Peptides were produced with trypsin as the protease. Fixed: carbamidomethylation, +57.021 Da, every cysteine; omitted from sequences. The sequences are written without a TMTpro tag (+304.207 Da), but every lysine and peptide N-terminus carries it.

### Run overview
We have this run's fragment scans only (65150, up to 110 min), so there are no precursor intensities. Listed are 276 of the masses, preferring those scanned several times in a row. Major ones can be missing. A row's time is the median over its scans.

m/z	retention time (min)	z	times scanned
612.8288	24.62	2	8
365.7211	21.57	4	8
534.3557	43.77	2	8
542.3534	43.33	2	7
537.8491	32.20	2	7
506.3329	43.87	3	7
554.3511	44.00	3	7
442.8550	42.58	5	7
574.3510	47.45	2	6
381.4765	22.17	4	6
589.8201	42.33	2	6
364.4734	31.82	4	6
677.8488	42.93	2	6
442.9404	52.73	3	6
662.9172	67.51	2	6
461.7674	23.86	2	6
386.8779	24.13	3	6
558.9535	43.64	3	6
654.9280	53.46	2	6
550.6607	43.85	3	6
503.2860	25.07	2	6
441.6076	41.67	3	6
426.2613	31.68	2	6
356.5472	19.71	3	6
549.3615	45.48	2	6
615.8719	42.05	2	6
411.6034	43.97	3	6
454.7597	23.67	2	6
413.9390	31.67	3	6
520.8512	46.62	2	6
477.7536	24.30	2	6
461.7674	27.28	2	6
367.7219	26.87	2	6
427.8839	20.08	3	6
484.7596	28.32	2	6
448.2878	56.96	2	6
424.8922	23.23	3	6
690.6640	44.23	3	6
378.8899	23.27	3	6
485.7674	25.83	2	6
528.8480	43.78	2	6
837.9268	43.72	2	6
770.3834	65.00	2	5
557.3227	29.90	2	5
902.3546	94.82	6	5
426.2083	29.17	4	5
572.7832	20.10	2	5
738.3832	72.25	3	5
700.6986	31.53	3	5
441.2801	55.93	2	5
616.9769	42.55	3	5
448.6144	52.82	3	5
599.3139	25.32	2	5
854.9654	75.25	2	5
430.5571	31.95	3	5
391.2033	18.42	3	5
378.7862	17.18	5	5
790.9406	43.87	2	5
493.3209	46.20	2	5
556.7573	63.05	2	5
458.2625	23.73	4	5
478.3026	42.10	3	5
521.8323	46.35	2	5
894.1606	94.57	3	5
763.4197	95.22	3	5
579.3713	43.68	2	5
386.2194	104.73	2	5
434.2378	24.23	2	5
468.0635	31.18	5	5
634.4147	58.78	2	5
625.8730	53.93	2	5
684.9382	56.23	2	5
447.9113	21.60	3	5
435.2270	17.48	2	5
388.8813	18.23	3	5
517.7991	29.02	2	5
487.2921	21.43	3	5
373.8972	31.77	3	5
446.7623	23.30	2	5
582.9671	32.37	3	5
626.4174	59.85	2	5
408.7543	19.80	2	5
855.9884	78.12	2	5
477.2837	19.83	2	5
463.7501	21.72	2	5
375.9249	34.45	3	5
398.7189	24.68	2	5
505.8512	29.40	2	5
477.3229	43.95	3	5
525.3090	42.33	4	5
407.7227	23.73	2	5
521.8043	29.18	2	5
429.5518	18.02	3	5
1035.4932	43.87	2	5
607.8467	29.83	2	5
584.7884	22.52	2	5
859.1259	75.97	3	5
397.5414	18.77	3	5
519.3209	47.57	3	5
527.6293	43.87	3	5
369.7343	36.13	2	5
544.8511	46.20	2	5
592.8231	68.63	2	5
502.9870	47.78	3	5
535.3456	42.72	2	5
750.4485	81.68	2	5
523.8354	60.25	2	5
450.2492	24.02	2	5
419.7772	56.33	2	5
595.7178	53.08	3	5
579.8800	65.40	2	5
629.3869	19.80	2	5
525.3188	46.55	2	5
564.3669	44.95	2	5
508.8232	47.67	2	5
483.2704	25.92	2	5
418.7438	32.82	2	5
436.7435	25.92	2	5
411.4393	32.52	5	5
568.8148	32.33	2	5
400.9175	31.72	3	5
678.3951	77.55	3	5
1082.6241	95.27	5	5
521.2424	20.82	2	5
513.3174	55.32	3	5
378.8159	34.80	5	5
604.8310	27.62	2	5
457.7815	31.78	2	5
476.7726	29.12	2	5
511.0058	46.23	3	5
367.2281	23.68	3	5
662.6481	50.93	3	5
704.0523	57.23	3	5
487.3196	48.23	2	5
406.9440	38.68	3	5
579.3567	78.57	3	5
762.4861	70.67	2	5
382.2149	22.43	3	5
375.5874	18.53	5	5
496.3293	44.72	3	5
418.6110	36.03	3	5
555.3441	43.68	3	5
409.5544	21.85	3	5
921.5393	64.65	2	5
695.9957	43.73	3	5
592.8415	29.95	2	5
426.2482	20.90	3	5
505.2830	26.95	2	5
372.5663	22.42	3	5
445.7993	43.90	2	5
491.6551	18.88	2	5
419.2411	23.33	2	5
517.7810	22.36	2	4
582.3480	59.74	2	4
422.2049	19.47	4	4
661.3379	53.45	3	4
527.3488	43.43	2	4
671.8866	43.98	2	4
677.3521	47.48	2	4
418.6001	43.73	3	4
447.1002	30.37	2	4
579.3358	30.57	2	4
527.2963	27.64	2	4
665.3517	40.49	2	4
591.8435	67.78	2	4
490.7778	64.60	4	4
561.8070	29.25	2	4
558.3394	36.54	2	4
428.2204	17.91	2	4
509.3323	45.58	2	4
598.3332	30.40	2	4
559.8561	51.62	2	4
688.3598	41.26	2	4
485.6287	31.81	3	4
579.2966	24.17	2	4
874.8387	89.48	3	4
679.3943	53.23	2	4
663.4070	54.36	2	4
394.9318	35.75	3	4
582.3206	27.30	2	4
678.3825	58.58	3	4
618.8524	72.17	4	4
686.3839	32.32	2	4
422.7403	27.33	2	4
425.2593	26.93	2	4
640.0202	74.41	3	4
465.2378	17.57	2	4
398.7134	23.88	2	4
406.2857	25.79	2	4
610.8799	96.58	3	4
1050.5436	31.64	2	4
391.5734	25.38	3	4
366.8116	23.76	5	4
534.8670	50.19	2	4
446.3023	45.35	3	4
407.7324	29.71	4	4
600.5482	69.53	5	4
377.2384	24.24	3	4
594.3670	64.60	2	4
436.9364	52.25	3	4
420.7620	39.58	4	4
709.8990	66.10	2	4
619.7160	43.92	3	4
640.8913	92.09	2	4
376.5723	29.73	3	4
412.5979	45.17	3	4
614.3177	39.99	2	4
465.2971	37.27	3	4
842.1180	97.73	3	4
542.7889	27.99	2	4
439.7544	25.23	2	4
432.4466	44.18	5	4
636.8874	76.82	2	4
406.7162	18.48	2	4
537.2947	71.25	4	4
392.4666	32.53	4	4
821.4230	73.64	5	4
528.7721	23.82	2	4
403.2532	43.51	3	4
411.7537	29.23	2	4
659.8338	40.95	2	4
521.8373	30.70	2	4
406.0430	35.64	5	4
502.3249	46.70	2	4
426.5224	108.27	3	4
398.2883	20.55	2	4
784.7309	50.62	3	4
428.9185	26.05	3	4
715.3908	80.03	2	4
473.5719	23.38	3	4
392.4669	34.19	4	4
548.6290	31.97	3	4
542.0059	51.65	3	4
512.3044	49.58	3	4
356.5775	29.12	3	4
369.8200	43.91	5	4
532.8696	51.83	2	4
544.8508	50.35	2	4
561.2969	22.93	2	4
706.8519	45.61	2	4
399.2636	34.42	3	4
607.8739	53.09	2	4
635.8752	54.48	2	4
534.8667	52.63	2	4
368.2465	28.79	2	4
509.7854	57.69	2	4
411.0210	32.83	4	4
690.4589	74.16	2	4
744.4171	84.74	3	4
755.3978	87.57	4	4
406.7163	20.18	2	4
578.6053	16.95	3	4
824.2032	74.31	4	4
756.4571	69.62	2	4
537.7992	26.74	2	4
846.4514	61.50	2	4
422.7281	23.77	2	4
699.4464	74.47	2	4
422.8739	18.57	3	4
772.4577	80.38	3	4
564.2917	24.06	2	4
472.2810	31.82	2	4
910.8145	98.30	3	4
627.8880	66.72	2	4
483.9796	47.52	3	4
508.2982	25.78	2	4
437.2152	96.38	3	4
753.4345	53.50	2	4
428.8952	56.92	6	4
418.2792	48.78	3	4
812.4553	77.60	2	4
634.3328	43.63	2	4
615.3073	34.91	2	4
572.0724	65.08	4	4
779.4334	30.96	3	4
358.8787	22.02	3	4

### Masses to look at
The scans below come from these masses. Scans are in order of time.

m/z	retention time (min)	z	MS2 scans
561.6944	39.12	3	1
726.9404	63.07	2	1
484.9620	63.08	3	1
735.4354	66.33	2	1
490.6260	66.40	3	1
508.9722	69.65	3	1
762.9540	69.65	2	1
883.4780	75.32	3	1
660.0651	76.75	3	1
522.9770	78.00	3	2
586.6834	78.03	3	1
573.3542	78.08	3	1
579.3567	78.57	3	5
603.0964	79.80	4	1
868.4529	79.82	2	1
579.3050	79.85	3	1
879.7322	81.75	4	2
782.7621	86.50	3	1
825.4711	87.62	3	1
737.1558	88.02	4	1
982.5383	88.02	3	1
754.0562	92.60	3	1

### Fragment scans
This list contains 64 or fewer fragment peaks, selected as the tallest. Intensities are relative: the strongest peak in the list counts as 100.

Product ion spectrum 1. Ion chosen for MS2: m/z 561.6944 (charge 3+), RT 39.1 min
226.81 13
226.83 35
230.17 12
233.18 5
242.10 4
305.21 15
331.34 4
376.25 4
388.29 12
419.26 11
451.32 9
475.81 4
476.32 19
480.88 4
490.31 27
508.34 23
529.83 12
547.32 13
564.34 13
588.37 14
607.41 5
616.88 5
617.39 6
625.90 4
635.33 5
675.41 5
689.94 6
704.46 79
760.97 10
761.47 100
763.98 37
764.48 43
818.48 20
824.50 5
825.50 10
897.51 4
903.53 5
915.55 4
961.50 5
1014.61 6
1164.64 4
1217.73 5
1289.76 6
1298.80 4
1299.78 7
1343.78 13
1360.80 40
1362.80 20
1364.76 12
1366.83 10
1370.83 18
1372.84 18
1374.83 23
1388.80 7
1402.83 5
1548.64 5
Interpretation: AGKNPVGK
How sure: 0.90
Other contenders: n/a
Matched peaks:
226.81 13 none
226.83 35 none
230.17 12 none
233.18 5 none
242.10 4 none
305.21 15 whole tag
331.34 4 none
376.25 4 b1
388.29 12 none
419.26 11 none
451.32 9 y1
475.81 4 none
476.32 19 none
480.88 4 none
490.31 27 b4++
508.34 23 y2
529.83 12 none
547.32 13 none
564.34 13 none
588.37 14 b6++
607.41 5 y3
616.88 5 b7++
617.39 6 y6-NH3++
625.90 4 none
635.33 5 none
675.41 5 none
689.94 6 none
704.46 79 y4
760.97 10 none
761.47 100 none
763.98 37 none
764.48 43 none
818.48 20 none
824.50 5 none
825.50 10 none
897.51 4 none
903.53 5 none
915.55 4 none
961.50 5 none
1014.61 6 none
1164.64 4 none
1217.73 5 none
1289.76 6 none
1298.80 4 none
1299.78 7 none
1343.78 13 none
1360.80 40 none
1362.80 20 none
1364.76 12 none
1366.83 10 none
1370.83 18 none
1372.84 18 none
1374.83 23 none
1388.80 7 none
1402.83 5 none
1548.64 5 none

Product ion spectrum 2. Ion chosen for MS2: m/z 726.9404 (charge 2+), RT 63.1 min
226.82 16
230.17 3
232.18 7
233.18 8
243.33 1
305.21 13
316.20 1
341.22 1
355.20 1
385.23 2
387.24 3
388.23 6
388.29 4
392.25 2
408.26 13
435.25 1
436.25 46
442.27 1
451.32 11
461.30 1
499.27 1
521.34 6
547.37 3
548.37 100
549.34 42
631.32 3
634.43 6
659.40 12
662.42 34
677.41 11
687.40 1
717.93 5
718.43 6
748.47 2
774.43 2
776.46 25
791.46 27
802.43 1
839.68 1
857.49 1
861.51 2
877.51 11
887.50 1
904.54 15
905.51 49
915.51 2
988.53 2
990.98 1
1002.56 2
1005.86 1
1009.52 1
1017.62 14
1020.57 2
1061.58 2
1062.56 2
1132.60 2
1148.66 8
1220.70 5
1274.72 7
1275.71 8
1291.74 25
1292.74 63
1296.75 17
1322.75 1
Interpretation: MLINEPK
How sure: 0.99
Other contenders: n/a
Matched peaks:
226.82 16 none
230.17 3 none
232.18 7 none
233.18 8 none
243.33 1 none
305.21 13 whole tag
316.20 1 none
341.22 1 int(LIN)
355.20 1 none
385.23 2 none
387.24 3 none
388.23 6 none
388.29 4 none
392.25 2 none
408.26 13 a1
435.25 1 none
436.25 46 b1
442.27 1 none
451.32 11 y1
461.30 1 none
499.27 1 none
521.34 6 a2
547.37 3 none
548.37 100 y2
549.34 42 b2
631.32 3 none
634.43 6 a3
659.40 12 y3-H2O
662.42 34 b3
677.41 11 y3
687.40 1 none
717.93 5 precursor-H2O++
718.43 6 precursor-NH3++
748.47 2 a4
774.43 2 y4-NH3
776.46 25 b4
791.46 27 y4
802.43 1 none
839.68 1 none
857.49 1 none
861.51 2 none
877.51 11 a5
887.50 1 b5-H2O
904.54 15 y5
905.51 49 b5
915.51 2 none
988.53 2 none
990.98 1 none
1002.56 2 b6
1005.86 1 none
1009.52 1 none
1017.62 14 y6
1020.57 2 none
1061.58 2 none
1062.56 2 none
1132.60 2 none
1148.66 8 none
1220.70 5 none
1274.72 7 none
1275.71 8 none
1291.74 25 none
1292.74 63 none
1296.75 17 none
1322.75 1 none

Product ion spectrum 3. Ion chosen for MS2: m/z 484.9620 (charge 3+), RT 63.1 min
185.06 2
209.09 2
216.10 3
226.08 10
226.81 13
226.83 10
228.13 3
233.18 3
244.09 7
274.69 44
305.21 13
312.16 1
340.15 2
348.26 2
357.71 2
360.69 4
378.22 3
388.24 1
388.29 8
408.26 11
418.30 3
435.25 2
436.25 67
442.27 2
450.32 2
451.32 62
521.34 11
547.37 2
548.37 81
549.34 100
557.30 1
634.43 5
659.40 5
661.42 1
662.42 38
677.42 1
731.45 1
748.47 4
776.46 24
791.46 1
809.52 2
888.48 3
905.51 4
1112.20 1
Same neutral mass as scan 2, at another charge and at about the same time. The peaks in common include scan 2's b2, b3, b4, b5, y1, y2, y3 and y4.
Interpretation: MLINEPK
How sure: 0.98
Other contenders: n/a
Matched peaks:
185.06 2 none
209.09 2 none
216.10 3 int(NE-CO)
226.08 10 int(NE-H2O)
226.81 13 none
226.83 10 none
228.13 3 int(IN)
233.18 3 none
244.09 7 int(NE)
274.69 44 y2++
305.21 13 whole tag
312.16 1 none
340.15 2 none
348.26 2 none
357.71 2 none
360.69 4 none
378.22 3 none
388.24 1 none
388.29 8 none
408.26 11 a1
418.30 3 none
435.25 2 none
436.25 67 b1
442.27 2 none
450.32 2 none
451.32 62 y1
521.34 11 a2
547.37 2 none
548.37 81 y2
549.34 100 b2
557.30 1 none
634.43 5 a3
659.40 5 y3-H2O
661.42 1 none
662.42 38 b3
677.42 1 y3
731.45 1 none
748.47 4 a4
776.46 24 b4
791.46 1 y4
809.52 2 none
888.48 3 b5-NH3
905.51 4 b5
1112.20 1 none

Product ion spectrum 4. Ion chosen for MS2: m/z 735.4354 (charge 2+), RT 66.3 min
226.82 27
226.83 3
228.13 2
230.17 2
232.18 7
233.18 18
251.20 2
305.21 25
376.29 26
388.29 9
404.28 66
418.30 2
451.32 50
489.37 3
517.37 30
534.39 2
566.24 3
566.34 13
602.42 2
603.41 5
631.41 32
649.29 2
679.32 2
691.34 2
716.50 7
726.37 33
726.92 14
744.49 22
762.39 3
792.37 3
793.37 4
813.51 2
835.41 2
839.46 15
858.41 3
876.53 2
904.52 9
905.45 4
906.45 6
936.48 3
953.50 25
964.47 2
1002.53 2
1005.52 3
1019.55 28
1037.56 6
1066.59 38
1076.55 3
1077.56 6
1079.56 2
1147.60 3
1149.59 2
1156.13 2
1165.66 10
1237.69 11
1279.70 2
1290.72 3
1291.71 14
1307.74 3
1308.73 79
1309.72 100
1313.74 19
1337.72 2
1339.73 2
Interpretation: VLNLCDK
How sure: 0.99
Other contenders: n/a
Matched peaks:
226.82 27 none
226.83 3 none
228.13 2 int(LN)
230.17 2 none
232.18 7 none
233.18 18 none
251.20 2 none
305.21 25 whole tag
376.29 26 a1
388.29 9 none
404.28 66 b1
418.30 2 none
451.32 50 y1
489.37 3 a2
517.37 30 b2
534.39 2 none
566.24 3 none
566.34 13 y2
602.42 2 none
603.41 5 a3
631.41 32 b3
649.29 2 none
679.32 2 none
691.34 2 none
716.50 7 a4
726.37 33 y3
726.92 14 precursor-NH3++
744.49 22 b4
762.39 3 none
792.37 3 none
793.37 4 none
813.51 2 none
835.41 2 none
839.46 15 y4
858.41 3 none
876.53 2 a5
904.52 9 b5
905.45 4 none
906.45 6 none
936.48 3 y5-NH3
953.50 25 y5
964.47 2 none
1002.53 2 b6-NH3
1005.52 3 none
1019.55 28 b6
1037.56 6 none
1066.59 38 y6
1076.55 3 none
1077.56 6 none
1079.56 2 none
1147.60 3 none
1149.59 2 none
1156.13 2 none
1165.66 10 none
1237.69 11 none
1279.70 2 none
1290.72 3 none
1291.71 14 none
1307.74 3 none
1308.73 79 none
1309.72 100 none
1313.74 19 none
1337.72 2 none
1339.73 2 none

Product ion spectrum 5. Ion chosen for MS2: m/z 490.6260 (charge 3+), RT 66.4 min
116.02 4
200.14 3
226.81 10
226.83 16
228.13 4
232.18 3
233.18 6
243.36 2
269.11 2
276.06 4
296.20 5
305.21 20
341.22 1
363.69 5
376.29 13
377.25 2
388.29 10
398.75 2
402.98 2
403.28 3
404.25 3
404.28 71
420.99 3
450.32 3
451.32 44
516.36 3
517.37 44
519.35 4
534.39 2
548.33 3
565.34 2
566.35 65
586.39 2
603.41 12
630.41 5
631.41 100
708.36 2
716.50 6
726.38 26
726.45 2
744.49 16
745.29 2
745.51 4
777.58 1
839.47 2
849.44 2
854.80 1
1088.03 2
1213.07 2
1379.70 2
The same neutral mass as scan 4, at another charge and at about the same time. Recurring here: scan 4's b1, b2, b3, b4, y1, y2, y3 and y4.
Interpretation: VLNLCDK
How sure: 0.99
Other contenders: n/a
Matched peaks:
116.02 4 none
200.14 3 int(LN-CO)
226.81 10 none
226.83 16 none
228.13 4 int(LN)
232.18 3 none
233.18 6 none
243.36 2 none
269.11 2 none
276.06 4 int(CD)
296.20 5 none
305.21 20 whole tag
341.22 1 int(LNL)
363.69 5 y3++
376.29 13 a1
377.25 2 none
388.29 10 none
398.75 2 none
402.98 2 none
403.28 3 none
404.25 3 none
404.28 71 b1
420.99 3 none
450.32 3 none
451.32 44 y1
516.36 3 none
517.37 44 b2
519.35 4 none
534.39 2 none
548.33 3 y2-H2O
565.34 2 none
566.35 65 y2
586.39 2 none
603.41 12 a3
630.41 5 none
631.41 100 b3
708.36 2 y3-H2O
716.50 6 a4
726.38 26 y3
726.45 2 none
744.49 16 b4
745.29 2 none
745.51 4 none
777.58 1 none
839.47 2 y4
849.44 2 none
854.80 1 none
1088.03 2 none
1213.07 2 none
1379.70 2 none

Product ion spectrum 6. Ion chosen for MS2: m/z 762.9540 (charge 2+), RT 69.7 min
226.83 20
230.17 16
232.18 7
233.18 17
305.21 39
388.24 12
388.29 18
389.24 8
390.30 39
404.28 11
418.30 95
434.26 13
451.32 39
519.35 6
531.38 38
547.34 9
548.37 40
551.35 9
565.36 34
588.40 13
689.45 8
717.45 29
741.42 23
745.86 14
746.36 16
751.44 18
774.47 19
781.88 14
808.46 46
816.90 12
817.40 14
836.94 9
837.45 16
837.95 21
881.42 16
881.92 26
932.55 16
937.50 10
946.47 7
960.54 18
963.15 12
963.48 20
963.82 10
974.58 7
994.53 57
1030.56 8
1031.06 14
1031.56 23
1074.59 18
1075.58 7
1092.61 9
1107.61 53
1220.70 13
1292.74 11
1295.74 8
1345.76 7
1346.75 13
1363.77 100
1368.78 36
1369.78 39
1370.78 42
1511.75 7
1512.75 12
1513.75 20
Interpretation: IIGEGWNK
How sure: 0.99
Other contenders: n/a
Matched peaks:
226.83 20 none
230.17 16 none
232.18 7 none
233.18 17 none
305.21 39 whole tag
388.24 12 none
388.29 18 none
389.24 8 none
390.30 39 a1
404.28 11 none
418.30 95 b1
434.26 13 none
451.32 39 y1
519.35 6 none
531.38 38 b2
547.34 9 none
548.37 40 none
551.35 9 none
565.36 34 y2
588.40 13 b3
689.45 8 a4
717.45 29 b4
741.42 23 none
745.86 14 none
746.36 16 none
751.44 18 y3
774.47 19 b5
781.88 14 none
808.46 46 y4
816.90 12 none
817.40 14 none
836.94 9 none
837.45 16 none
837.95 21 none
881.42 16 none
881.92 26 none
932.55 16 a6
937.50 10 y5
946.47 7 none
960.54 18 b6
963.15 12 none
963.48 20 none
963.82 10 none
974.58 7 none
994.53 57 y6
1030.56 8 none
1031.06 14 none
1031.56 23 none
1074.59 18 b7
1075.58 7 none
1092.61 9 none
1107.61 53 y7
1220.70 13 none
1292.74 11 none
1295.74 8 none
1345.76 7 none
1346.75 13 none
1363.77 100 none
1368.78 36 none
1369.78 39 none
1370.78 42 none
1511.75 7 none
1512.75 12 none
1513.75 20 none

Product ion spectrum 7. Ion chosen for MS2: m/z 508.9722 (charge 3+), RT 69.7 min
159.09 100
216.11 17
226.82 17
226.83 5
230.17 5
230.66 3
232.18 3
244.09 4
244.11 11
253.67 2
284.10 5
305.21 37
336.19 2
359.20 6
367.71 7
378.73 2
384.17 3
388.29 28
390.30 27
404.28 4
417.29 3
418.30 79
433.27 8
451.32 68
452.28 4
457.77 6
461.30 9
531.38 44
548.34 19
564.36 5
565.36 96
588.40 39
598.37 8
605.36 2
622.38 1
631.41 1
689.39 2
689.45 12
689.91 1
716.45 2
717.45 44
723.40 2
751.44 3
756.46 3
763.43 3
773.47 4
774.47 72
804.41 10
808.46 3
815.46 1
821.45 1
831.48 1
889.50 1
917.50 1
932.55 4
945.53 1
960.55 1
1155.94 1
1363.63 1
The same neutral mass as scan 6, in a different charge state and at about the same time. The peaks in common include that scan's b3, b4, b5, b6, y1, y2, y3 and y4.
Interpretation: IIGEGWNK
How sure: 0.99
Other contenders: n/a
Matched peaks:
159.09 100 Imm-W
216.11 17 int(GW-CO)
226.82 17 none
226.83 5 none
230.17 5 none
230.66 3 none
232.18 3 none
244.09 4 int(GEG)
244.11 11 int(GW)
253.67 2 none
284.10 5 none
305.21 37 whole tag
336.19 2 none
359.20 6 none
367.71 7 y3-NH3++
378.73 2 none
384.17 3 none
388.29 28 none
390.30 27 a1
404.28 4 none
417.29 3 none
418.30 79 b1
433.27 8 none
451.32 68 y1
452.28 4 none
457.77 6 none
461.30 9 none
531.38 44 b2
548.34 19 y2-NH3
564.36 5 none
565.36 96 y2
588.40 39 b3
598.37 8 none
605.36 2 none
622.38 1 none
631.41 1 none
689.39 2 none
689.45 12 a4
689.91 1 none
716.45 2 none
717.45 44 b4
723.40 2 none
751.44 3 y3
756.46 3 b5-H2O
763.43 3 none
773.47 4 none
774.47 72 b5
804.41 10 none
808.46 3 y4
815.46 1 none
821.45 1 none
831.48 1 none
889.50 1 none
917.50 1 none
932.55 4 a6
945.53 1 none
960.55 1 b6
1155.94 1 none
1363.63 1 none

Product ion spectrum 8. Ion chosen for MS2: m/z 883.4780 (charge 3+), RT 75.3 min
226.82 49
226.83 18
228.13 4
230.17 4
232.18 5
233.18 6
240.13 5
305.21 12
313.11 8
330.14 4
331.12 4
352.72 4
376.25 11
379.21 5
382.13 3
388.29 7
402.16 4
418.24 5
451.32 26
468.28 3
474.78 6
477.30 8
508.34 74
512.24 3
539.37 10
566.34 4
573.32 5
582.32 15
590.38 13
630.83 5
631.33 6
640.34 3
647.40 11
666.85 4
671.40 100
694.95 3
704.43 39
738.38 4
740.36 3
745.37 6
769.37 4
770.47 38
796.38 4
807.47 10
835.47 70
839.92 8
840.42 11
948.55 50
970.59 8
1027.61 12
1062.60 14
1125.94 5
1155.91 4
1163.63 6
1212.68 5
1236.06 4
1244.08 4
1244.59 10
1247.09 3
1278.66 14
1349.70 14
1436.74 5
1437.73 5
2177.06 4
Interpretation: ATLGGMINTDASGQGSLVYGK
How sure: 0.99
Other contenders: n/a
Matched peaks:
226.82 49 none
226.83 18 none
228.13 4 int(IN)
230.17 4 none
232.18 5 none
233.18 6 none
240.13 5 none
305.21 12 whole tag
313.11 8 int(NTD-H2O)
330.14 4 int(SGQG)
331.12 4 int(NTD)
352.72 4 none
376.25 11 b1
379.21 5 none
382.13 3 none
388.29 7 none
402.16 4 int(NTDA)
418.24 5 none
451.32 26 y1
468.28 3 none
474.78 6 none
477.30 8 b2
508.34 74 y2
512.24 3 none
539.37 10 none
566.34 4 none
573.32 5 none
582.32 15 none
590.38 13 b3
630.83 5 none
631.33 6 none
640.34 3 none
647.40 11 b4
666.85 4 none
671.40 100 y3
694.95 3 none
704.43 39 b5
738.38 4 none
740.36 3 none
745.37 6 none
769.37 4 none
770.47 38 y4
796.38 4 none
807.47 10 a6
835.47 70 b6
839.92 8 none
840.42 11 none
948.55 50 b7
970.59 8 y6
1027.61 12 y7
1062.60 14 b8
1125.94 5 none
1155.91 4 none
1163.63 6 b9
1212.68 5 y9
1236.06 4 none
1244.08 4 none
1244.59 10 none
1247.09 3 none
1278.66 14 b10
1349.70 14 b11
1436.74 5 b12
1437.73 5 b12 isotope
2177.06 4 none

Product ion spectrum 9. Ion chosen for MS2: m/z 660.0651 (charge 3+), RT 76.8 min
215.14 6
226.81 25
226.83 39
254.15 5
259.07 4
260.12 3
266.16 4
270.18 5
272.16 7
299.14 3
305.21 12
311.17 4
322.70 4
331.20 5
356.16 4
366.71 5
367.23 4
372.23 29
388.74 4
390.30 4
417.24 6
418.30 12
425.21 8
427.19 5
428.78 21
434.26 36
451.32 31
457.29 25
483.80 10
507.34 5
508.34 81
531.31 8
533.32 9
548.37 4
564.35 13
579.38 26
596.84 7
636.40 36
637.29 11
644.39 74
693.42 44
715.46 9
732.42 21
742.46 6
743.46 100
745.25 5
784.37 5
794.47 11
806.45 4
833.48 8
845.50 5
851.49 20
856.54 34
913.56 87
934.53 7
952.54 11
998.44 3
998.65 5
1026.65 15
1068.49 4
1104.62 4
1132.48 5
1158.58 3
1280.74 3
Interpretation: EPLVLGITGTGGAGK
How sure: 0.99
Other contenders: n/a
Matched peaks:
215.14 6 int(IT)
226.81 25 none
226.83 39 none
254.15 5 int(GIT-H2O)
259.07 4 none
260.12 3 int(TGT)
266.16 4 none
270.18 5 int(VLG)
272.16 7 int(GIT)
299.14 3 none
305.21 12 whole tag
311.17 4 none
322.70 4 none
331.20 5 none
356.16 4 none
366.71 5 none
367.23 4 none
372.23 29 none
388.74 4 y6-H2O++
390.30 4 none
417.24 6 y7-H2O++
418.30 12 none
425.21 8 none
427.19 5 none
428.78 21 none
434.26 36 b1
451.32 31 y1
457.29 25 none
483.80 10 none
507.34 5 none
508.34 81 y2
531.31 8 b2
533.32 9 none
548.37 4 none
564.35 13 none
579.38 26 y3
596.84 7 none
636.40 36 y4
637.29 11 none
644.39 74 b3
693.42 44 y5
715.46 9 a4
732.42 21 none
742.46 6 none
743.46 100 b4
745.25 5 none
784.37 5 none
794.47 11 y6
806.45 4 none
833.48 8 y7-H2O
845.50 5 none
851.49 20 y7
856.54 34 b5
913.56 87 b6
934.53 7 y8-H2O
952.54 11 y8
998.44 3 none
998.65 5 a7
1026.65 15 b7
1068.49 4 none
1104.62 4 none
1132.48 5 none
1158.58 3 none
1280.74 3 none

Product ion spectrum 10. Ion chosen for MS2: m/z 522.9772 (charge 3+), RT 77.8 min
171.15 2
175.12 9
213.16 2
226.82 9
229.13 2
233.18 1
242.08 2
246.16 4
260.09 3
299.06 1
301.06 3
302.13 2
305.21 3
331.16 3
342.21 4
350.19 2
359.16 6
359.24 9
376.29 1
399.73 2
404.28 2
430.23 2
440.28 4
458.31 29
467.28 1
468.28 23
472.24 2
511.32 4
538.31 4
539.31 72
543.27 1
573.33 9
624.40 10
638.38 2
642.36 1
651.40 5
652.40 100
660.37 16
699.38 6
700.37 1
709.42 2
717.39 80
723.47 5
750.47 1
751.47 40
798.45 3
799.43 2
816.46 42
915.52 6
Interpretation: YALVVGSDVLAR
How sure: 0.99
Other contenders: n/a
Matched peaks:
171.15 2 none
175.12 9 y1
213.16 2 int(LV)
226.82 9 none
229.13 2 y2-NH3
233.18 1 none
242.08 2 int(GSD-H2O)
246.16 4 y2
260.09 3 int(GSD)
299.06 1 none
301.06 3 none
302.13 2 int(SDV)
305.21 3 whole tag
331.16 3 none
342.21 4 y3-NH3
350.19 2 y7-H2O++
359.16 6 int(VGSD)
359.24 9 y3
376.29 1 none
399.73 2 y8-H2O++
404.28 2 none
430.23 2 none
440.28 4 a1
458.31 29 y4
467.28 1 none
468.28 23 b1
472.24 2 none
511.32 4 a2
538.31 4 none
539.31 72 b2
543.27 1 none
573.33 9 y5
624.40 10 a3
638.38 2 none
642.36 1 y6-H2O
651.40 5 none
652.40 100 b3
660.37 16 y6
699.38 6 y7-H2O
700.37 1 y7-NH3
709.42 2 none
717.39 80 y7
723.47 5 a4
750.47 1 none
751.47 40 b4
798.45 3 y8-H2O
799.43 2 y8-NH3
816.46 42 y8
915.52 6 y9

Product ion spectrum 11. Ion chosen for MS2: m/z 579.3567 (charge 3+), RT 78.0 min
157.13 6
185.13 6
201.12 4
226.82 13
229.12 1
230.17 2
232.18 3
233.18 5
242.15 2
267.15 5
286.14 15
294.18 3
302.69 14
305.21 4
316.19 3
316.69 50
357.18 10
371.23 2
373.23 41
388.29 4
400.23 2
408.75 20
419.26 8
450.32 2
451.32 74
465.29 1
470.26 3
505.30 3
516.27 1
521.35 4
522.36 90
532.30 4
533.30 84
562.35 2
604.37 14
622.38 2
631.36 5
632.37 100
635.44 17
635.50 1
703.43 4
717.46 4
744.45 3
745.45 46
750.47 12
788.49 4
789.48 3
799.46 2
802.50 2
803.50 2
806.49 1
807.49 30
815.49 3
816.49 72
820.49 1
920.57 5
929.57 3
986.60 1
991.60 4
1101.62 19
Interpretation: NNVLALGDLAK
How sure: 0.99
Other contenders: n/a
Matched peaks:
157.13 6 int(LA-CO)
185.13 6 int(LA)
201.12 4 int(DL-CO)
226.82 13 none
229.12 1 int(DL)
230.17 2 none
232.18 3 none
233.18 5 none
242.15 2 int(ALG)
267.15 5 none
286.14 15 int(LGD)
294.18 3 none
302.69 14 none
305.21 4 whole tag
316.19 3 none
316.69 50 none
357.18 10 int(ALGD)
371.23 2 none
373.23 41 none
388.29 4 none
400.23 2 none
408.75 20 none
419.26 8 b1
450.32 2 none
451.32 74 y1
465.29 1 none
470.26 3 none
505.30 3 a2
516.27 1 b2-NH3
521.35 4 none
522.36 90 y2
532.30 4 none
533.30 84 b2
562.35 2 none
604.37 14 a3
622.38 2 none
631.36 5 none
632.37 100 b3
635.44 17 y3
635.50 1 none
703.43 4 none
717.46 4 a4
744.45 3 none
745.45 46 b4
750.47 12 y4
788.49 4 a5
789.48 3 y5-H2O
799.46 2 b5-NH3
802.50 2 none
803.50 2 none
806.49 1 none
807.49 30 y5
815.49 3 none
816.49 72 b5
820.49 1 none
920.57 5 y6
929.57 3 b6
986.60 1 b7
991.60 4 y7
1101.62 19 b8

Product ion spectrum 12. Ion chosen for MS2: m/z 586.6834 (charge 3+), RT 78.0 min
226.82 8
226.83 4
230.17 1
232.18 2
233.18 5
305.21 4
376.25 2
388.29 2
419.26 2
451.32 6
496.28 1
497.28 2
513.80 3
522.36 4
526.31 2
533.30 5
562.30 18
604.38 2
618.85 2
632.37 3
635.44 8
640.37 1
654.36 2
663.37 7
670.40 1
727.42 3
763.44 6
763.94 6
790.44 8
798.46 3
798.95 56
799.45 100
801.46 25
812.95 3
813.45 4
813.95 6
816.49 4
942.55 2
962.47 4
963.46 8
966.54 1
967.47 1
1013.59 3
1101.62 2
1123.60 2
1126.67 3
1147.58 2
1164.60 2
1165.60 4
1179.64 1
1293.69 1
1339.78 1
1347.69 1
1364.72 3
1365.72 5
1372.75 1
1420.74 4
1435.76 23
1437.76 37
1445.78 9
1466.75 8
Compared with scan 11, the neutral mass is about 21.98 Da heavier. Shared peaks include that scan's b1, b2, b3, b5, y1, y2 and y3. Shifted by that mass: that scan's b8 to 1123.60, y6 to 942.55, y7 to 1013.59.
Interpretation: NNVLALGDLAK, carrying a sodium ion in place of a proton (+21.982 Da) at an undetermined site
How sure: 0.75
Other contenders: n/a
Matched peaks:
226.82 8 none
226.83 4 none
230.17 1 none
232.18 2 none
233.18 5 none
305.21 4 whole tag
376.25 2 none
388.29 2 none
419.26 2 b1
451.32 6 y1
496.28 1 none
497.28 2 none
513.80 3 none
522.36 4 y2
526.31 2 none
533.30 5 b2
562.30 18 none
604.38 2 a3
618.85 2 none
632.37 3 b3
635.44 8 y3
640.37 1 none
654.36 2 none
663.37 7 none
670.40 1 y10++
727.42 3 none
763.44 6 none
763.94 6 none
790.44 8 none
798.46 3 none
798.95 56 none
799.45 100 none
801.46 25 none
812.95 3 none
813.45 4 none
813.95 6 none
816.49 4 b5
942.55 2 y6
962.47 4 none
963.46 8 none
966.54 1 none
967.47 1 none
1013.59 3 y7
1101.62 2 none
1123.60 2 b8
1126.67 3 y8
1147.58 2 none
1164.60 2 none
1165.60 4 none
1179.64 1 none
1293.69 1 none
1339.78 1 y10
1347.69 1 none
1364.72 3 none
1365.72 5 none
1372.75 1 none
1420.74 4 none
1435.76 23 none
1437.76 37 none
1445.78 9 none
1466.75 8 none

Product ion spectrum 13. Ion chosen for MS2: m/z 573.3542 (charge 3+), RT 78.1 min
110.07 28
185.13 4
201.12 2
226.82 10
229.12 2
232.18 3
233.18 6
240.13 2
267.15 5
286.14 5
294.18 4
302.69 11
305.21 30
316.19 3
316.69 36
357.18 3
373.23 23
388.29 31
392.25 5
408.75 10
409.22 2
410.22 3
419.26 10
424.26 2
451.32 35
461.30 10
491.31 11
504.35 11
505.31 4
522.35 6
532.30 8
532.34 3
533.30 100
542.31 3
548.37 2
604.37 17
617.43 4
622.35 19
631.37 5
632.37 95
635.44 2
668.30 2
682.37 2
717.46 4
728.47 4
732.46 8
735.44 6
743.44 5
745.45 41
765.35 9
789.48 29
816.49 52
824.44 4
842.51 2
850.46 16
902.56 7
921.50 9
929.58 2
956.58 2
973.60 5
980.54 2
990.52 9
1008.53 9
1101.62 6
Compared with scan 11, this peptide measures about 18.01 Da lighter. The peaks in common include scan 11's b2, b3, b4, b5, b6, y1, y2 and y3. Shifted by that mass: scan 11's y4 to 732.46, y5 to 789.48, y6 to 902.56, y7 to 973.60.
Interpretation: NNVLALGD(-18.01)LAK
How sure: 0.85
Other contenders: n/a
Matched peaks:
110.07 28 none
185.13 4 int(LA)
201.12 2 none
226.82 10 none
229.12 2 none
232.18 3 none
233.18 6 none
240.13 2 none
267.15 5 none
286.14 5 none
294.18 4 none
302.69 11 none
305.21 30 whole tag
316.19 3 none
316.69 36 none
357.18 3 none
373.23 23 none
388.29 31 none
392.25 5 none
408.75 10 none
409.22 2 none
410.22 3 none
419.26 10 b1
424.26 2 none
451.32 35 y1
461.30 10 none
491.31 11 none
504.35 11 y2-H2O
505.31 4 a2
522.35 6 y2
532.30 8 none
532.34 3 none
533.30 100 b2
542.31 3 none
548.37 2 none
604.37 17 a3
617.43 4 y3-H2O
622.35 19 none
631.37 5 none
632.37 95 b3
635.44 2 y3
668.30 2 none
682.37 2 none
717.46 4 a4
728.47 4 none
732.46 8 y4
735.44 6 none
743.44 5 none
745.45 41 b4
765.35 9 none
789.48 29 y5
816.49 52 b5
824.44 4 none
842.51 2 none
850.46 16 none
902.56 7 y6
921.50 9 none
929.58 2 b6
956.58 2 y7-NH3
973.60 5 y7
980.54 2 none
990.52 9 none
1008.53 9 none
1101.62 6 none

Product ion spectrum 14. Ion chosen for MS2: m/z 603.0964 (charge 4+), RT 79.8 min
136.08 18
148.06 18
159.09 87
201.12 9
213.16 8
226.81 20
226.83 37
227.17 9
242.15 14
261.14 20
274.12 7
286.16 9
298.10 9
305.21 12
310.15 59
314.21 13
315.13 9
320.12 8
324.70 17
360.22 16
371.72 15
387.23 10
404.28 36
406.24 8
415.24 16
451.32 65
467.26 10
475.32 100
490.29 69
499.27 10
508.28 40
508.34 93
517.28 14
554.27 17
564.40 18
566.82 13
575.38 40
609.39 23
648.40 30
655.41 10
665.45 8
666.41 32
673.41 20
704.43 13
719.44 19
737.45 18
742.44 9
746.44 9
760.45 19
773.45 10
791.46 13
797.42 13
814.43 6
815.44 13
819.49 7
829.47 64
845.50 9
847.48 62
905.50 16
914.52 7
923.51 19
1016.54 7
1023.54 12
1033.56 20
Interpretation: VAPTSSWVLIQGEAGTGK
How sure: 0.99
Other contenders: n/a
Matched peaks:
136.08 18 none
148.06 18 none
159.09 87 Imm-W
201.12 9 none
213.16 8 int(VL)
226.81 20 none
226.83 37 none
227.17 9 int(LI)
242.15 14 int(IQ)
261.14 20 none
274.12 7 int(SW)
286.16 9 int(WV)
298.10 9 none
305.21 12 whole tag
310.15 59 none
314.21 13 none
315.13 9 int(QGE)
320.12 8 none
324.70 17 y4-H2O++
360.22 16 y5-H2O++
371.72 15 none
387.23 10 none
404.28 36 b1
406.24 8 none
415.24 16 none
451.32 65 y1
467.26 10 none
475.32 100 b2
490.29 69 none
499.27 10 none
508.28 40 none
508.34 93 y2
517.28 14 y8-H2O++
554.27 17 none
564.40 18 none
566.82 13 none
575.38 40 none
609.39 23 y3
648.40 30 y4-H2O
655.41 10 b4-H2O
665.45 8 none
666.41 32 y4
673.41 20 b4
704.43 13 none
719.44 19 y5-H2O
737.45 18 y5
742.44 9 b5-H2O
746.44 9 none
760.45 19 b5
773.45 10 none
791.46 13 none
797.42 13 none
814.43 6 none
815.44 13 none
819.49 7 a6
829.47 64 b6-H2O
845.50 9 none
847.48 62 b6
905.50 16 y7-H2O
914.52 7 none
923.51 19 y7
1016.54 7 none
1023.54 12 none
1033.56 20 b7
Probable co-eluting peptide: QGITSYSLVPFPGH, charge 3, m/z 603.00; its peaks: y3 310.15 | b2 490.29 | y5 554.27 | b4 704.43 | b5 791.46

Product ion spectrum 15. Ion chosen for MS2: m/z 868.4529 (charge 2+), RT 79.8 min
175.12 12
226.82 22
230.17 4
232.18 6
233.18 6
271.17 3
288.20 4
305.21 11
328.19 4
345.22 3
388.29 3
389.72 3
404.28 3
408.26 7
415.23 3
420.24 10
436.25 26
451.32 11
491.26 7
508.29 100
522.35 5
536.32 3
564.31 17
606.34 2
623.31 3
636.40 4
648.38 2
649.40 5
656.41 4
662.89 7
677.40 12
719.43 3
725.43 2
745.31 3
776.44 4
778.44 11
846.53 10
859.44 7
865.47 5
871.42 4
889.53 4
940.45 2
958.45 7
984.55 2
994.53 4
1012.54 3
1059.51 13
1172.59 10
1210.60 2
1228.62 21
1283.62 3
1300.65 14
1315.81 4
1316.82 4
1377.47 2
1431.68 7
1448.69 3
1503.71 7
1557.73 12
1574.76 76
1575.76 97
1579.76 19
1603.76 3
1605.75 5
Interpretation: MQLTSFTDYGLR
How sure: 0.99
Other contenders: n/a
Matched peaks:
175.12 12 y1
226.82 22 none
230.17 4 none
232.18 6 none
233.18 6 none
271.17 3 y2-NH3
288.20 4 y2
305.21 11 whole tag
328.19 4 y3-NH3
345.22 3 y3
388.29 3 none
389.72 3 none
404.28 3 none
408.26 7 a1
415.23 3 none
420.24 10 none
436.25 26 b1
451.32 11 none
491.26 7 y4-NH3
508.29 100 y4
522.35 5 none
536.32 3 a2
564.31 17 b2
606.34 2 none
623.31 3 y5
636.40 4 none
648.38 2 none
649.40 5 a3
656.41 4 none
662.89 7 none
677.40 12 b3
719.43 3 none
725.43 2 none
745.31 3 none
776.44 4 none
778.44 11 b4
846.53 10 none
859.44 7 precursor-H2O++
865.47 5 b5
871.42 4 y7
889.53 4 none
940.45 2 y8-H2O
958.45 7 y8
984.55 2 a6
994.53 4 b6-H2O
1012.54 3 b6
1059.51 13 y9
1172.59 10 y10
1210.60 2 b8-H2O
1228.62 21 b8
1283.62 3 y11-NH3
1300.65 14 y11
1315.81 4 none
1316.82 4 none
1377.47 2 none
1431.68 7 b10-NH3
1448.69 3 b10
1503.71 7 none
1557.73 12 none
1574.76 76 none
1575.76 97 none
1579.76 19 none
1603.76 3 none
1605.75 5 none

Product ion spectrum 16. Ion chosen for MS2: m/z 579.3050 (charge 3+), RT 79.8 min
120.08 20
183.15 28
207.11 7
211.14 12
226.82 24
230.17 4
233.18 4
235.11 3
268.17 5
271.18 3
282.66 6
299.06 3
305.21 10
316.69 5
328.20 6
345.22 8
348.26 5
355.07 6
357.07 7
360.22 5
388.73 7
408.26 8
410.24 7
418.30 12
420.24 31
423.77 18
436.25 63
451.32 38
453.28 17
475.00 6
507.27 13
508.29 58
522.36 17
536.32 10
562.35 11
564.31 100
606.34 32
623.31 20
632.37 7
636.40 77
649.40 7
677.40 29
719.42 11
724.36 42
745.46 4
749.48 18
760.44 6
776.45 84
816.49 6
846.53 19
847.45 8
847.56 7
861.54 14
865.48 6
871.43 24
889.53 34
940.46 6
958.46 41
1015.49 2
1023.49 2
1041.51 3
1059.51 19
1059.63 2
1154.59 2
The same neutral mass as scan 15, in a different charge state and at about the same time. Shared peaks include scan 15's b3, b5, y3, y4, y5, y7, y8 and y9.
Interpretation: MQLTSFTDYGLR
How sure: 0.99
Other contenders: n/a
Matched peaks:
120.08 20 Imm-F
183.15 28 none
207.11 7 int(SF-CO)
211.14 12 none
226.82 24 none
230.17 4 none
233.18 4 none
235.11 3 int(SF)
268.17 5 none
271.18 3 y2-NH3
282.66 6 none
299.06 3 none
305.21 10 whole tag
316.69 5 none
328.20 6 y3-NH3
345.22 8 y3
348.26 5 none
355.07 6 none
357.07 7 none
360.22 5 none
388.73 7 none
408.26 8 a1
410.24 7 none
418.30 12 none
420.24 31 none
423.77 18 none
436.25 63 b1
451.32 38 none
453.28 17 none
475.00 6 none
507.27 13 none
508.29 58 y4
522.36 17 none
536.32 10 a2
562.35 11 none
564.31 100 b2
606.34 32 none
623.31 20 y5
632.37 7 none
636.40 77 none
649.40 7 a3
677.40 29 b3
719.42 11 none
724.36 42 y6
745.46 4 none
749.48 18 none
760.44 6 b4-H2O
776.45 84 none
816.49 6 none
846.53 19 none
847.45 8 none
847.56 7 none
861.54 14 none
865.48 6 b5
871.43 24 y7
889.53 34 none
940.46 6 y8-H2O
958.46 41 y8
1015.49 2 none
1023.49 2 none
1041.51 3 y9-H2O
1059.51 19 y9
1059.63 2 none
1154.59 2 y10-H2O

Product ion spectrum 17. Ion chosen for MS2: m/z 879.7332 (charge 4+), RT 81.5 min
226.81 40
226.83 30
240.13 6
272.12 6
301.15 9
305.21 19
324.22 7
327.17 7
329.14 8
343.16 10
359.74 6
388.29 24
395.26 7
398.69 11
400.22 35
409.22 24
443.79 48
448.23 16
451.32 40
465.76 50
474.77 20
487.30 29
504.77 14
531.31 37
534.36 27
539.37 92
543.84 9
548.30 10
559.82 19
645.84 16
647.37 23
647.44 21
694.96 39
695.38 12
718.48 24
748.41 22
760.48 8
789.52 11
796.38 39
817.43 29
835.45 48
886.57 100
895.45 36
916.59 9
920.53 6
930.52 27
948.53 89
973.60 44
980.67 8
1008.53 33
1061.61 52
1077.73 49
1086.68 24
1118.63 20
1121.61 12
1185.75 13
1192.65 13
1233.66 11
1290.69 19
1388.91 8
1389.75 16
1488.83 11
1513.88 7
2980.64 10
Interpretation: SGTMDVILAGGTENMSQMPTLPPKK
How sure: 0.90
Other contenders: n/a
Matched peaks:
226.81 40 none
226.83 30 none
240.13 6 none
272.12 6 none
301.15 9 none
305.21 19 whole tag
324.22 7 none
327.17 7 none
329.14 8 none
343.16 10 none
359.74 6 none
388.29 24 none
395.26 7 none
398.69 11 none
400.22 35 none
409.22 24 none
443.79 48 none
448.23 16 none
451.32 40 y1
465.76 50 none
474.77 20 none
487.30 29 none
504.77 14 none
531.31 37 none
534.36 27 none
539.37 92 y4++
543.84 9 none
548.30 10 none
559.82 19 none
645.84 16 none
647.37 23 none
647.44 21 none
694.96 39 y7++
695.38 12 none
718.48 24 none
748.41 22 none
760.48 8 y8++
789.52 11 none
796.38 39 b5
817.43 29 none
835.45 48 none
886.57 100 none
895.45 36 b6
916.59 9 none
920.53 6 none
930.52 27 none
948.53 89 none
973.60 44 none
980.67 8 y3
1008.53 33 b7
1061.61 52 none
1077.73 49 y4
1086.68 24 none
1118.63 20 none
1121.61 12 none
1185.75 13 none
1192.65 13 b9
1233.66 11 none
1290.69 19 none
1388.91 8 y7
1389.75 16 none
1488.83 11 none
1513.88 7 none
2980.64 10 none

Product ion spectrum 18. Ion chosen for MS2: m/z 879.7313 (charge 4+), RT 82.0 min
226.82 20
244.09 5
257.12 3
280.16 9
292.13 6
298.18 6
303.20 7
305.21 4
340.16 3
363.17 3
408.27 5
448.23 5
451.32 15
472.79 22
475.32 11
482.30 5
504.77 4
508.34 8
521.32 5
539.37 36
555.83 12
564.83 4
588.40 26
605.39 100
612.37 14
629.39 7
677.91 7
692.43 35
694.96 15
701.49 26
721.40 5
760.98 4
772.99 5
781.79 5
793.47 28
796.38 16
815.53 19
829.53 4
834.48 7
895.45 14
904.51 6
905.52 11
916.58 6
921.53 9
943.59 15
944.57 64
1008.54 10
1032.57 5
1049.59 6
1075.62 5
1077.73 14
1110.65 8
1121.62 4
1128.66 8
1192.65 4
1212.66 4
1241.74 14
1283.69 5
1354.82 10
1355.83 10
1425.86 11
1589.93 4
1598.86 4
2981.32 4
The same precursor as scan 17 and at about the same time. Recurring here: that scan's b5, b6, b7, b9, y1, y4, y4++ and y7++.
Interpretation: SGTMDVILAGGTENMSQMPTLPPKK
How sure: 0.90
Other contenders: n/a
Matched peaks:
226.82 20 none
244.09 5 none
257.12 3 none
280.16 9 none
292.13 6 none
298.18 6 none
303.20 7 none
305.21 4 whole tag
340.16 3 none
363.17 3 none
408.27 5 none
448.23 5 none
451.32 15 y1
472.79 22 none
475.32 11 none
482.30 5 none
504.77 4 none
508.34 8 none
521.32 5 none
539.37 36 y4++
555.83 12 none
564.83 4 none
588.40 26 none
605.39 100 none
612.37 14 none
629.39 7 none
677.91 7 none
692.43 35 none
694.96 15 y7++
701.49 26 none
721.40 5 none
760.98 4 none
772.99 5 none
781.79 5 none
793.47 28 none
796.38 16 b5
815.53 19 none
829.53 4 none
834.48 7 none
895.45 14 b6
904.51 6 none
905.52 11 none
916.58 6 none
921.53 9 none
943.59 15 none
944.57 64 none
1008.54 10 b7
1032.57 5 none
1049.59 6 none
1075.62 5 none
1077.73 14 y4
1110.65 8 none
1121.62 4 b8
1128.66 8 none
1192.65 4 b9
1212.66 4 none
1241.74 14 none
1283.69 5 none
1354.82 10 none
1355.83 10 none
1425.86 11 none
1589.93 4 none
1598.86 4 none
2981.32 4 none
Probable co-eluting peptide: GIILNEPSLIAYQQTSPGK, charge 3, m/z 879.84; its peaks: b2 475.32 | y2 508.34 | b3 588.40 | y3 605.39 | y4 692.43 | b4 701.49 | y5 793.47 | b5 815.53 | y6 921.53 | b6 944.57 | y7 1049.59 | b8 1128.66 | y8 1212.66 | b9 1241.74 | y9 1283.69 | b10 1354.82 | b11 1425.86

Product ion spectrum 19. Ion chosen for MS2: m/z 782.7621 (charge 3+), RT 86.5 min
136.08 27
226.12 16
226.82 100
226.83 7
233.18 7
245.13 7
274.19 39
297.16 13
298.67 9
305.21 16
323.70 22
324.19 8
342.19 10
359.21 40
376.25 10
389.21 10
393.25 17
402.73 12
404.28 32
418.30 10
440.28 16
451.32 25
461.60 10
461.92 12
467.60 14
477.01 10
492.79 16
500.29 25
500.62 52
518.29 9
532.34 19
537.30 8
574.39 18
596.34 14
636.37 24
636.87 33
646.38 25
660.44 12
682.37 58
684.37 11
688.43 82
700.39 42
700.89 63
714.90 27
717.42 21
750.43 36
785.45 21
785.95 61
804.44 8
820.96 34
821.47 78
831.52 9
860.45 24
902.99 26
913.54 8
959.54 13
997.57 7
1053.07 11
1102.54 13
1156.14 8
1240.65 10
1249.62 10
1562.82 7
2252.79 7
Interpretation: VGLNPQALFNQGVSLDDVR
How sure: 0.99
Other contenders: n/a
Matched peaks:
136.08 27 none
226.12 16 none
226.82 100 none
226.83 7 none
233.18 7 none
245.13 7 none
274.19 39 y2
297.16 13 none
298.67 9 none
305.21 16 whole tag
323.70 22 none
324.19 8 none
342.19 10 none
359.21 40 none
376.25 10 none
389.21 10 y3
393.25 17 none
402.73 12 none
404.28 32 b1
418.30 10 none
440.28 16 none
451.32 25 none
461.60 10 none
461.92 12 none
467.60 14 none
477.01 10 none
492.79 16 none
500.29 25 none
500.62 52 none
518.29 9 none
532.34 19 none
537.30 8 none
574.39 18 b3
596.34 14 none
636.37 24 none
636.87 33 none
646.38 25 none
660.44 12 a4
682.37 58 none
684.37 11 none
688.43 82 b4
700.39 42 none
700.89 63 none
714.90 27 none
717.42 21 none
750.43 36 none
785.45 21 none
785.95 61 none
804.44 8 none
820.96 34 none
821.47 78 none
831.52 9 none
860.45 24 y8
902.99 26 none
913.54 8 b6
959.54 13 none
997.57 7 none
1053.07 11 none
1102.54 13 y10
1156.14 8 none
1240.65 10 none
1249.62 10 y11
1562.82 7 none
2252.79 7 none

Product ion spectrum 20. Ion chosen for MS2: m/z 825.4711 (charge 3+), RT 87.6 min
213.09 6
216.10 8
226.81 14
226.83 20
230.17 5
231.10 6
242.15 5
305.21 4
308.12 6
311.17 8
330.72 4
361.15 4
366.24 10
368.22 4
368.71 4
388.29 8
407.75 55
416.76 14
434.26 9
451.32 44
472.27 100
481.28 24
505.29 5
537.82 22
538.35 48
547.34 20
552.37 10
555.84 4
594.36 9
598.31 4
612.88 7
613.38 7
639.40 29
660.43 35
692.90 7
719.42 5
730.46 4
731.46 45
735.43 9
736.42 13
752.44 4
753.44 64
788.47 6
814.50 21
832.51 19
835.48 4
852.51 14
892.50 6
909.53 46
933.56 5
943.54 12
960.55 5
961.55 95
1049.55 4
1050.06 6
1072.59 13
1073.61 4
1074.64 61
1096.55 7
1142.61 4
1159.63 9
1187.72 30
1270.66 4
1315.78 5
Interpretation: EILATELLQSYGVNTSK
How sure: 0.99
Other contenders: n/a
Matched peaks:
213.09 6 int(TE-H2O)
216.10 8 int(QS)
226.81 14 none
226.83 20 none
230.17 5 none
231.10 6 int(TE)
242.15 5 int(LQ)
305.21 4 whole tag
308.12 6 int(SYG)
311.17 8 none
330.72 4 none
361.15 4 none
366.24 10 none
368.22 4 y4-H2O++
368.71 4 y4-NH3++
388.29 8 none
407.75 55 none
416.76 14 none
434.26 9 b1
451.32 44 y1
472.27 100 none
481.28 24 none
505.29 5 none
537.82 22 none
538.35 48 y2
547.34 20 b2
552.37 10 none
555.84 4 none
594.36 9 none
598.31 4 none
612.88 7 none
613.38 7 none
639.40 29 y3
660.43 35 b3
692.90 7 none
719.42 5 none
730.46 4 none
731.46 45 b4
735.43 9 y4-H2O
736.42 13 y4-NH3
752.44 4 none
753.44 64 y4
788.47 6 none
814.50 21 b5-H2O
832.51 19 b5
835.48 4 y5-NH3
852.51 14 y5
892.50 6 y6-NH3
909.53 46 y6
933.56 5 a6
943.54 12 b6-H2O
960.55 5 none
961.55 95 b6
1049.55 4 none
1050.06 6 none
1072.59 13 y7
1073.61 4 none
1074.64 61 b7
1096.55 7 none
1142.61 4 y8-NH3
1159.63 9 y8
1187.72 30 b8
1270.66 4 y9-NH3
1315.78 5 b9

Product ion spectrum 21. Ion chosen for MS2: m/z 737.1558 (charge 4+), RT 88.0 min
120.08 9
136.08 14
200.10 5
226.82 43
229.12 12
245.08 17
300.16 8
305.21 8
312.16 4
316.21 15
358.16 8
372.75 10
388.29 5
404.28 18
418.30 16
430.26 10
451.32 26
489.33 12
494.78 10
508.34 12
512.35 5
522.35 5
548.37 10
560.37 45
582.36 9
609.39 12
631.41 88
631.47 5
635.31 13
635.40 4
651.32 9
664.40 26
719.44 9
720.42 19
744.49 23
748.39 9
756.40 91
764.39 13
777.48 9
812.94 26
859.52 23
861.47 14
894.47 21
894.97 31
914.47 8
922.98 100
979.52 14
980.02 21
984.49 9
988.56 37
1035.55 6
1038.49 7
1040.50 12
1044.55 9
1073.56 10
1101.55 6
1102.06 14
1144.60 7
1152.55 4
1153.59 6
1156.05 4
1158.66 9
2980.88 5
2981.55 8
Interpretation: IAAALDELGYIPNRAPDILSNATSR
How sure: 0.99
Other contenders: n/a
Matched peaks:
120.08 9 none
136.08 14 Imm-Y
200.10 5 none
226.82 43 none
229.12 12 int(LD)
245.08 17 int(DE)
300.16 8 int(ALD)
305.21 8 whole tag
312.16 4 none
316.21 15 none
358.16 8 int(LDE)
372.75 10 none
388.29 5 none
404.28 18 none
418.30 16 b1
430.26 10 none
451.32 26 none
489.33 12 b2
494.78 10 none
508.34 12 none
512.35 5 none
522.35 5 none
548.37 10 none
560.37 45 b3
582.36 9 none
609.39 12 none
631.41 88 b4
631.47 5 none
635.31 13 y6
635.40 4 none
651.32 9 int(PNRAPD)
664.40 26 none
719.44 9 none
720.42 19 none
744.49 23 b5
748.39 9 y7
756.40 91 y14++
764.39 13 none
777.48 9 none
812.94 26 y15++
859.52 23 b6
861.47 14 y8
894.47 21 y16++
894.97 31 y16++ isotope
914.47 8 y17-NH3++
922.98 100 y17++
979.52 14 y18++
980.02 21 y18++ isotope
984.49 9 none
988.56 37 b7
1035.55 6 none
1038.49 7 none
1040.50 12 none
1044.55 9 none
1073.56 10 y10
1101.55 6 y20++
1102.06 14 y20++ isotope
1144.60 7 y11
1152.55 4 none
1153.59 6 none
1156.05 4 none
1158.66 9 b9
2980.88 5 none
2981.55 8 none

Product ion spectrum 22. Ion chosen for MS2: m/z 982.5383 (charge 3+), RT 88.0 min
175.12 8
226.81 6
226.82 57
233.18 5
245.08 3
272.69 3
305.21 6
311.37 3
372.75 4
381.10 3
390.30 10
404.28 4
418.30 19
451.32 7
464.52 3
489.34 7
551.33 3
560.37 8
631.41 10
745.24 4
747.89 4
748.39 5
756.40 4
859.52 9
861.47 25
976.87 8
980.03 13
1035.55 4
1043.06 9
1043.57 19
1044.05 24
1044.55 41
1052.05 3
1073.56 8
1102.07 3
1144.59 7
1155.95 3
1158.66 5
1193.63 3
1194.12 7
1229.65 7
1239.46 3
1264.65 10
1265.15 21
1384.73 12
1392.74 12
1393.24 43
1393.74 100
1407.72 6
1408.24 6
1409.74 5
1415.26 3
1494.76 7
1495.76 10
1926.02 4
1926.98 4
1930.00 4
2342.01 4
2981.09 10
Same neutral mass as scan 21, at another charge and at about the same time. Shared peaks include that scan's b4, b6, b9, y7, y8, y10, y11 and y14++.
Interpretation: IAAALDELGYIPNRAPDILSNATSR
How sure: 0.99
Other contenders: n/a
Matched peaks:
175.12 8 y1
226.81 6 none
226.82 57 none
233.18 5 none
245.08 3 none
272.69 3 none
305.21 6 whole tag
311.37 3 none
372.75 4 none
381.10 3 none
390.30 10 a1
404.28 4 none
418.30 19 b1
451.32 7 none
464.52 3 none
489.34 7 b2
551.33 3 none
560.37 8 b3
631.41 10 b4
745.24 4 none
747.89 4 y14-NH3++
748.39 5 y7
756.40 4 y14++
859.52 9 b6
861.47 25 y8
976.87 8 precursor-NH3+++
980.03 13 none
1035.55 4 y19-NH3++
1043.06 9 b17++
1043.57 19 b17++ isotope
1044.05 24 y19++
1044.55 41 y19++ isotope
1052.05 3 none
1073.56 8 y10
1102.07 3 none
1144.59 7 y11
1155.95 3 none
1158.66 5 b9
1193.63 3 y22++
1194.12 7 y22++ isotope
1229.65 7 none
1239.46 3 none
1264.65 10 y24++
1265.15 21 y24++ isotope
1384.73 12 none
1392.74 12 none
1393.24 43 none
1393.74 100 none
1407.72 6 none
1408.24 6 none
1409.74 5 none
1415.26 3 none
1494.76 7 y14-NH3
1495.76 10 y14-NH3 isotope
1926.02 4 none
1926.98 4 none
1930.00 4 none
2342.01 4 none
2981.09 10 none

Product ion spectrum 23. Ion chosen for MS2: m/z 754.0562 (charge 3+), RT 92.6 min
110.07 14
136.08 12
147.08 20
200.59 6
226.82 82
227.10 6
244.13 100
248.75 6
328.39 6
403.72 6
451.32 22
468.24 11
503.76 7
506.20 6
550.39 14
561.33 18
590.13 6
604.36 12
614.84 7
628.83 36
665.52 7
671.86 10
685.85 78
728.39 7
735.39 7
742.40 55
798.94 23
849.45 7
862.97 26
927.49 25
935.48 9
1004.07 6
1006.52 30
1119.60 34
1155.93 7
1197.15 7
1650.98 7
Interpretation: GELMAEALHNLLQEYPQ
How sure: 0.99
Other contenders: n/a
Matched peaks:
110.07 14 Imm-H
136.08 12 Imm-Y
147.08 20 y1
200.59 6 none
226.82 82 none
227.10 6 y2-NH3
244.13 100 y2
248.75 6 none
328.39 6 none
403.72 6 none
451.32 22 none
468.24 11 none
503.76 7 none
506.20 6 none
550.39 14 none
561.33 18 none
590.13 6 none
604.36 12 b3
614.84 7 none
628.83 36 b9++
665.52 7 none
671.86 10 none
685.85 78 b10++
728.39 7 none
735.39 7 none
742.40 55 b11++
798.94 23 b12++
849.45 7 none
862.97 26 b13++
927.49 25 b14++
935.48 9 b6
1004.07 6 none
1006.52 30 b7
1119.60 34 b8
1155.93 7 none
1197.15 7 none
1650.98 7 none

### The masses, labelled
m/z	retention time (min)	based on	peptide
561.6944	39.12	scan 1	AGKNPVGK
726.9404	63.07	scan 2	MLINEPK
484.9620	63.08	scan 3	MLINEPK
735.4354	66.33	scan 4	VLNLCDK
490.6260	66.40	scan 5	VLNLCDK
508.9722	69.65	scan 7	IIGEGWNK
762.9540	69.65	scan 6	IIGEGWNK
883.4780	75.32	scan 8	ATLGGMINTDASGQGSLVYGK
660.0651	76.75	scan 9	EPLVLGITGTGGAGK
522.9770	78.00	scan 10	YALVVGSDVLAR
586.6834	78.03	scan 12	NNVLALGDLAK + a sodium ion in place of a proton (+21.982 Da) (site open) (uncertain)
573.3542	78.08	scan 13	NNVLALGD(-18.01)LAK
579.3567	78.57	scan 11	NNVLALGDLAK
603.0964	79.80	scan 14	VAPTSSWVLIQGEAGTGK
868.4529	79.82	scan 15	MQLTSFTDYGLR
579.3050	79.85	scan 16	MQLTSFTDYGLR
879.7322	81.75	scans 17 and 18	SGTMDVILAGGTENMSQMPTLPPKK
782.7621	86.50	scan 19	VGLNPQALFNQGVSLDDVR
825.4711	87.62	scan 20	EILATELLQSYGVNTSK
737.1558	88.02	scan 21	IAAALDELGYIPNRAPDILSNATSR
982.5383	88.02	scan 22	IAAALDELGYIPNRAPDILSNATSR
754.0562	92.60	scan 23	GELMAEALHNLLQEYPQ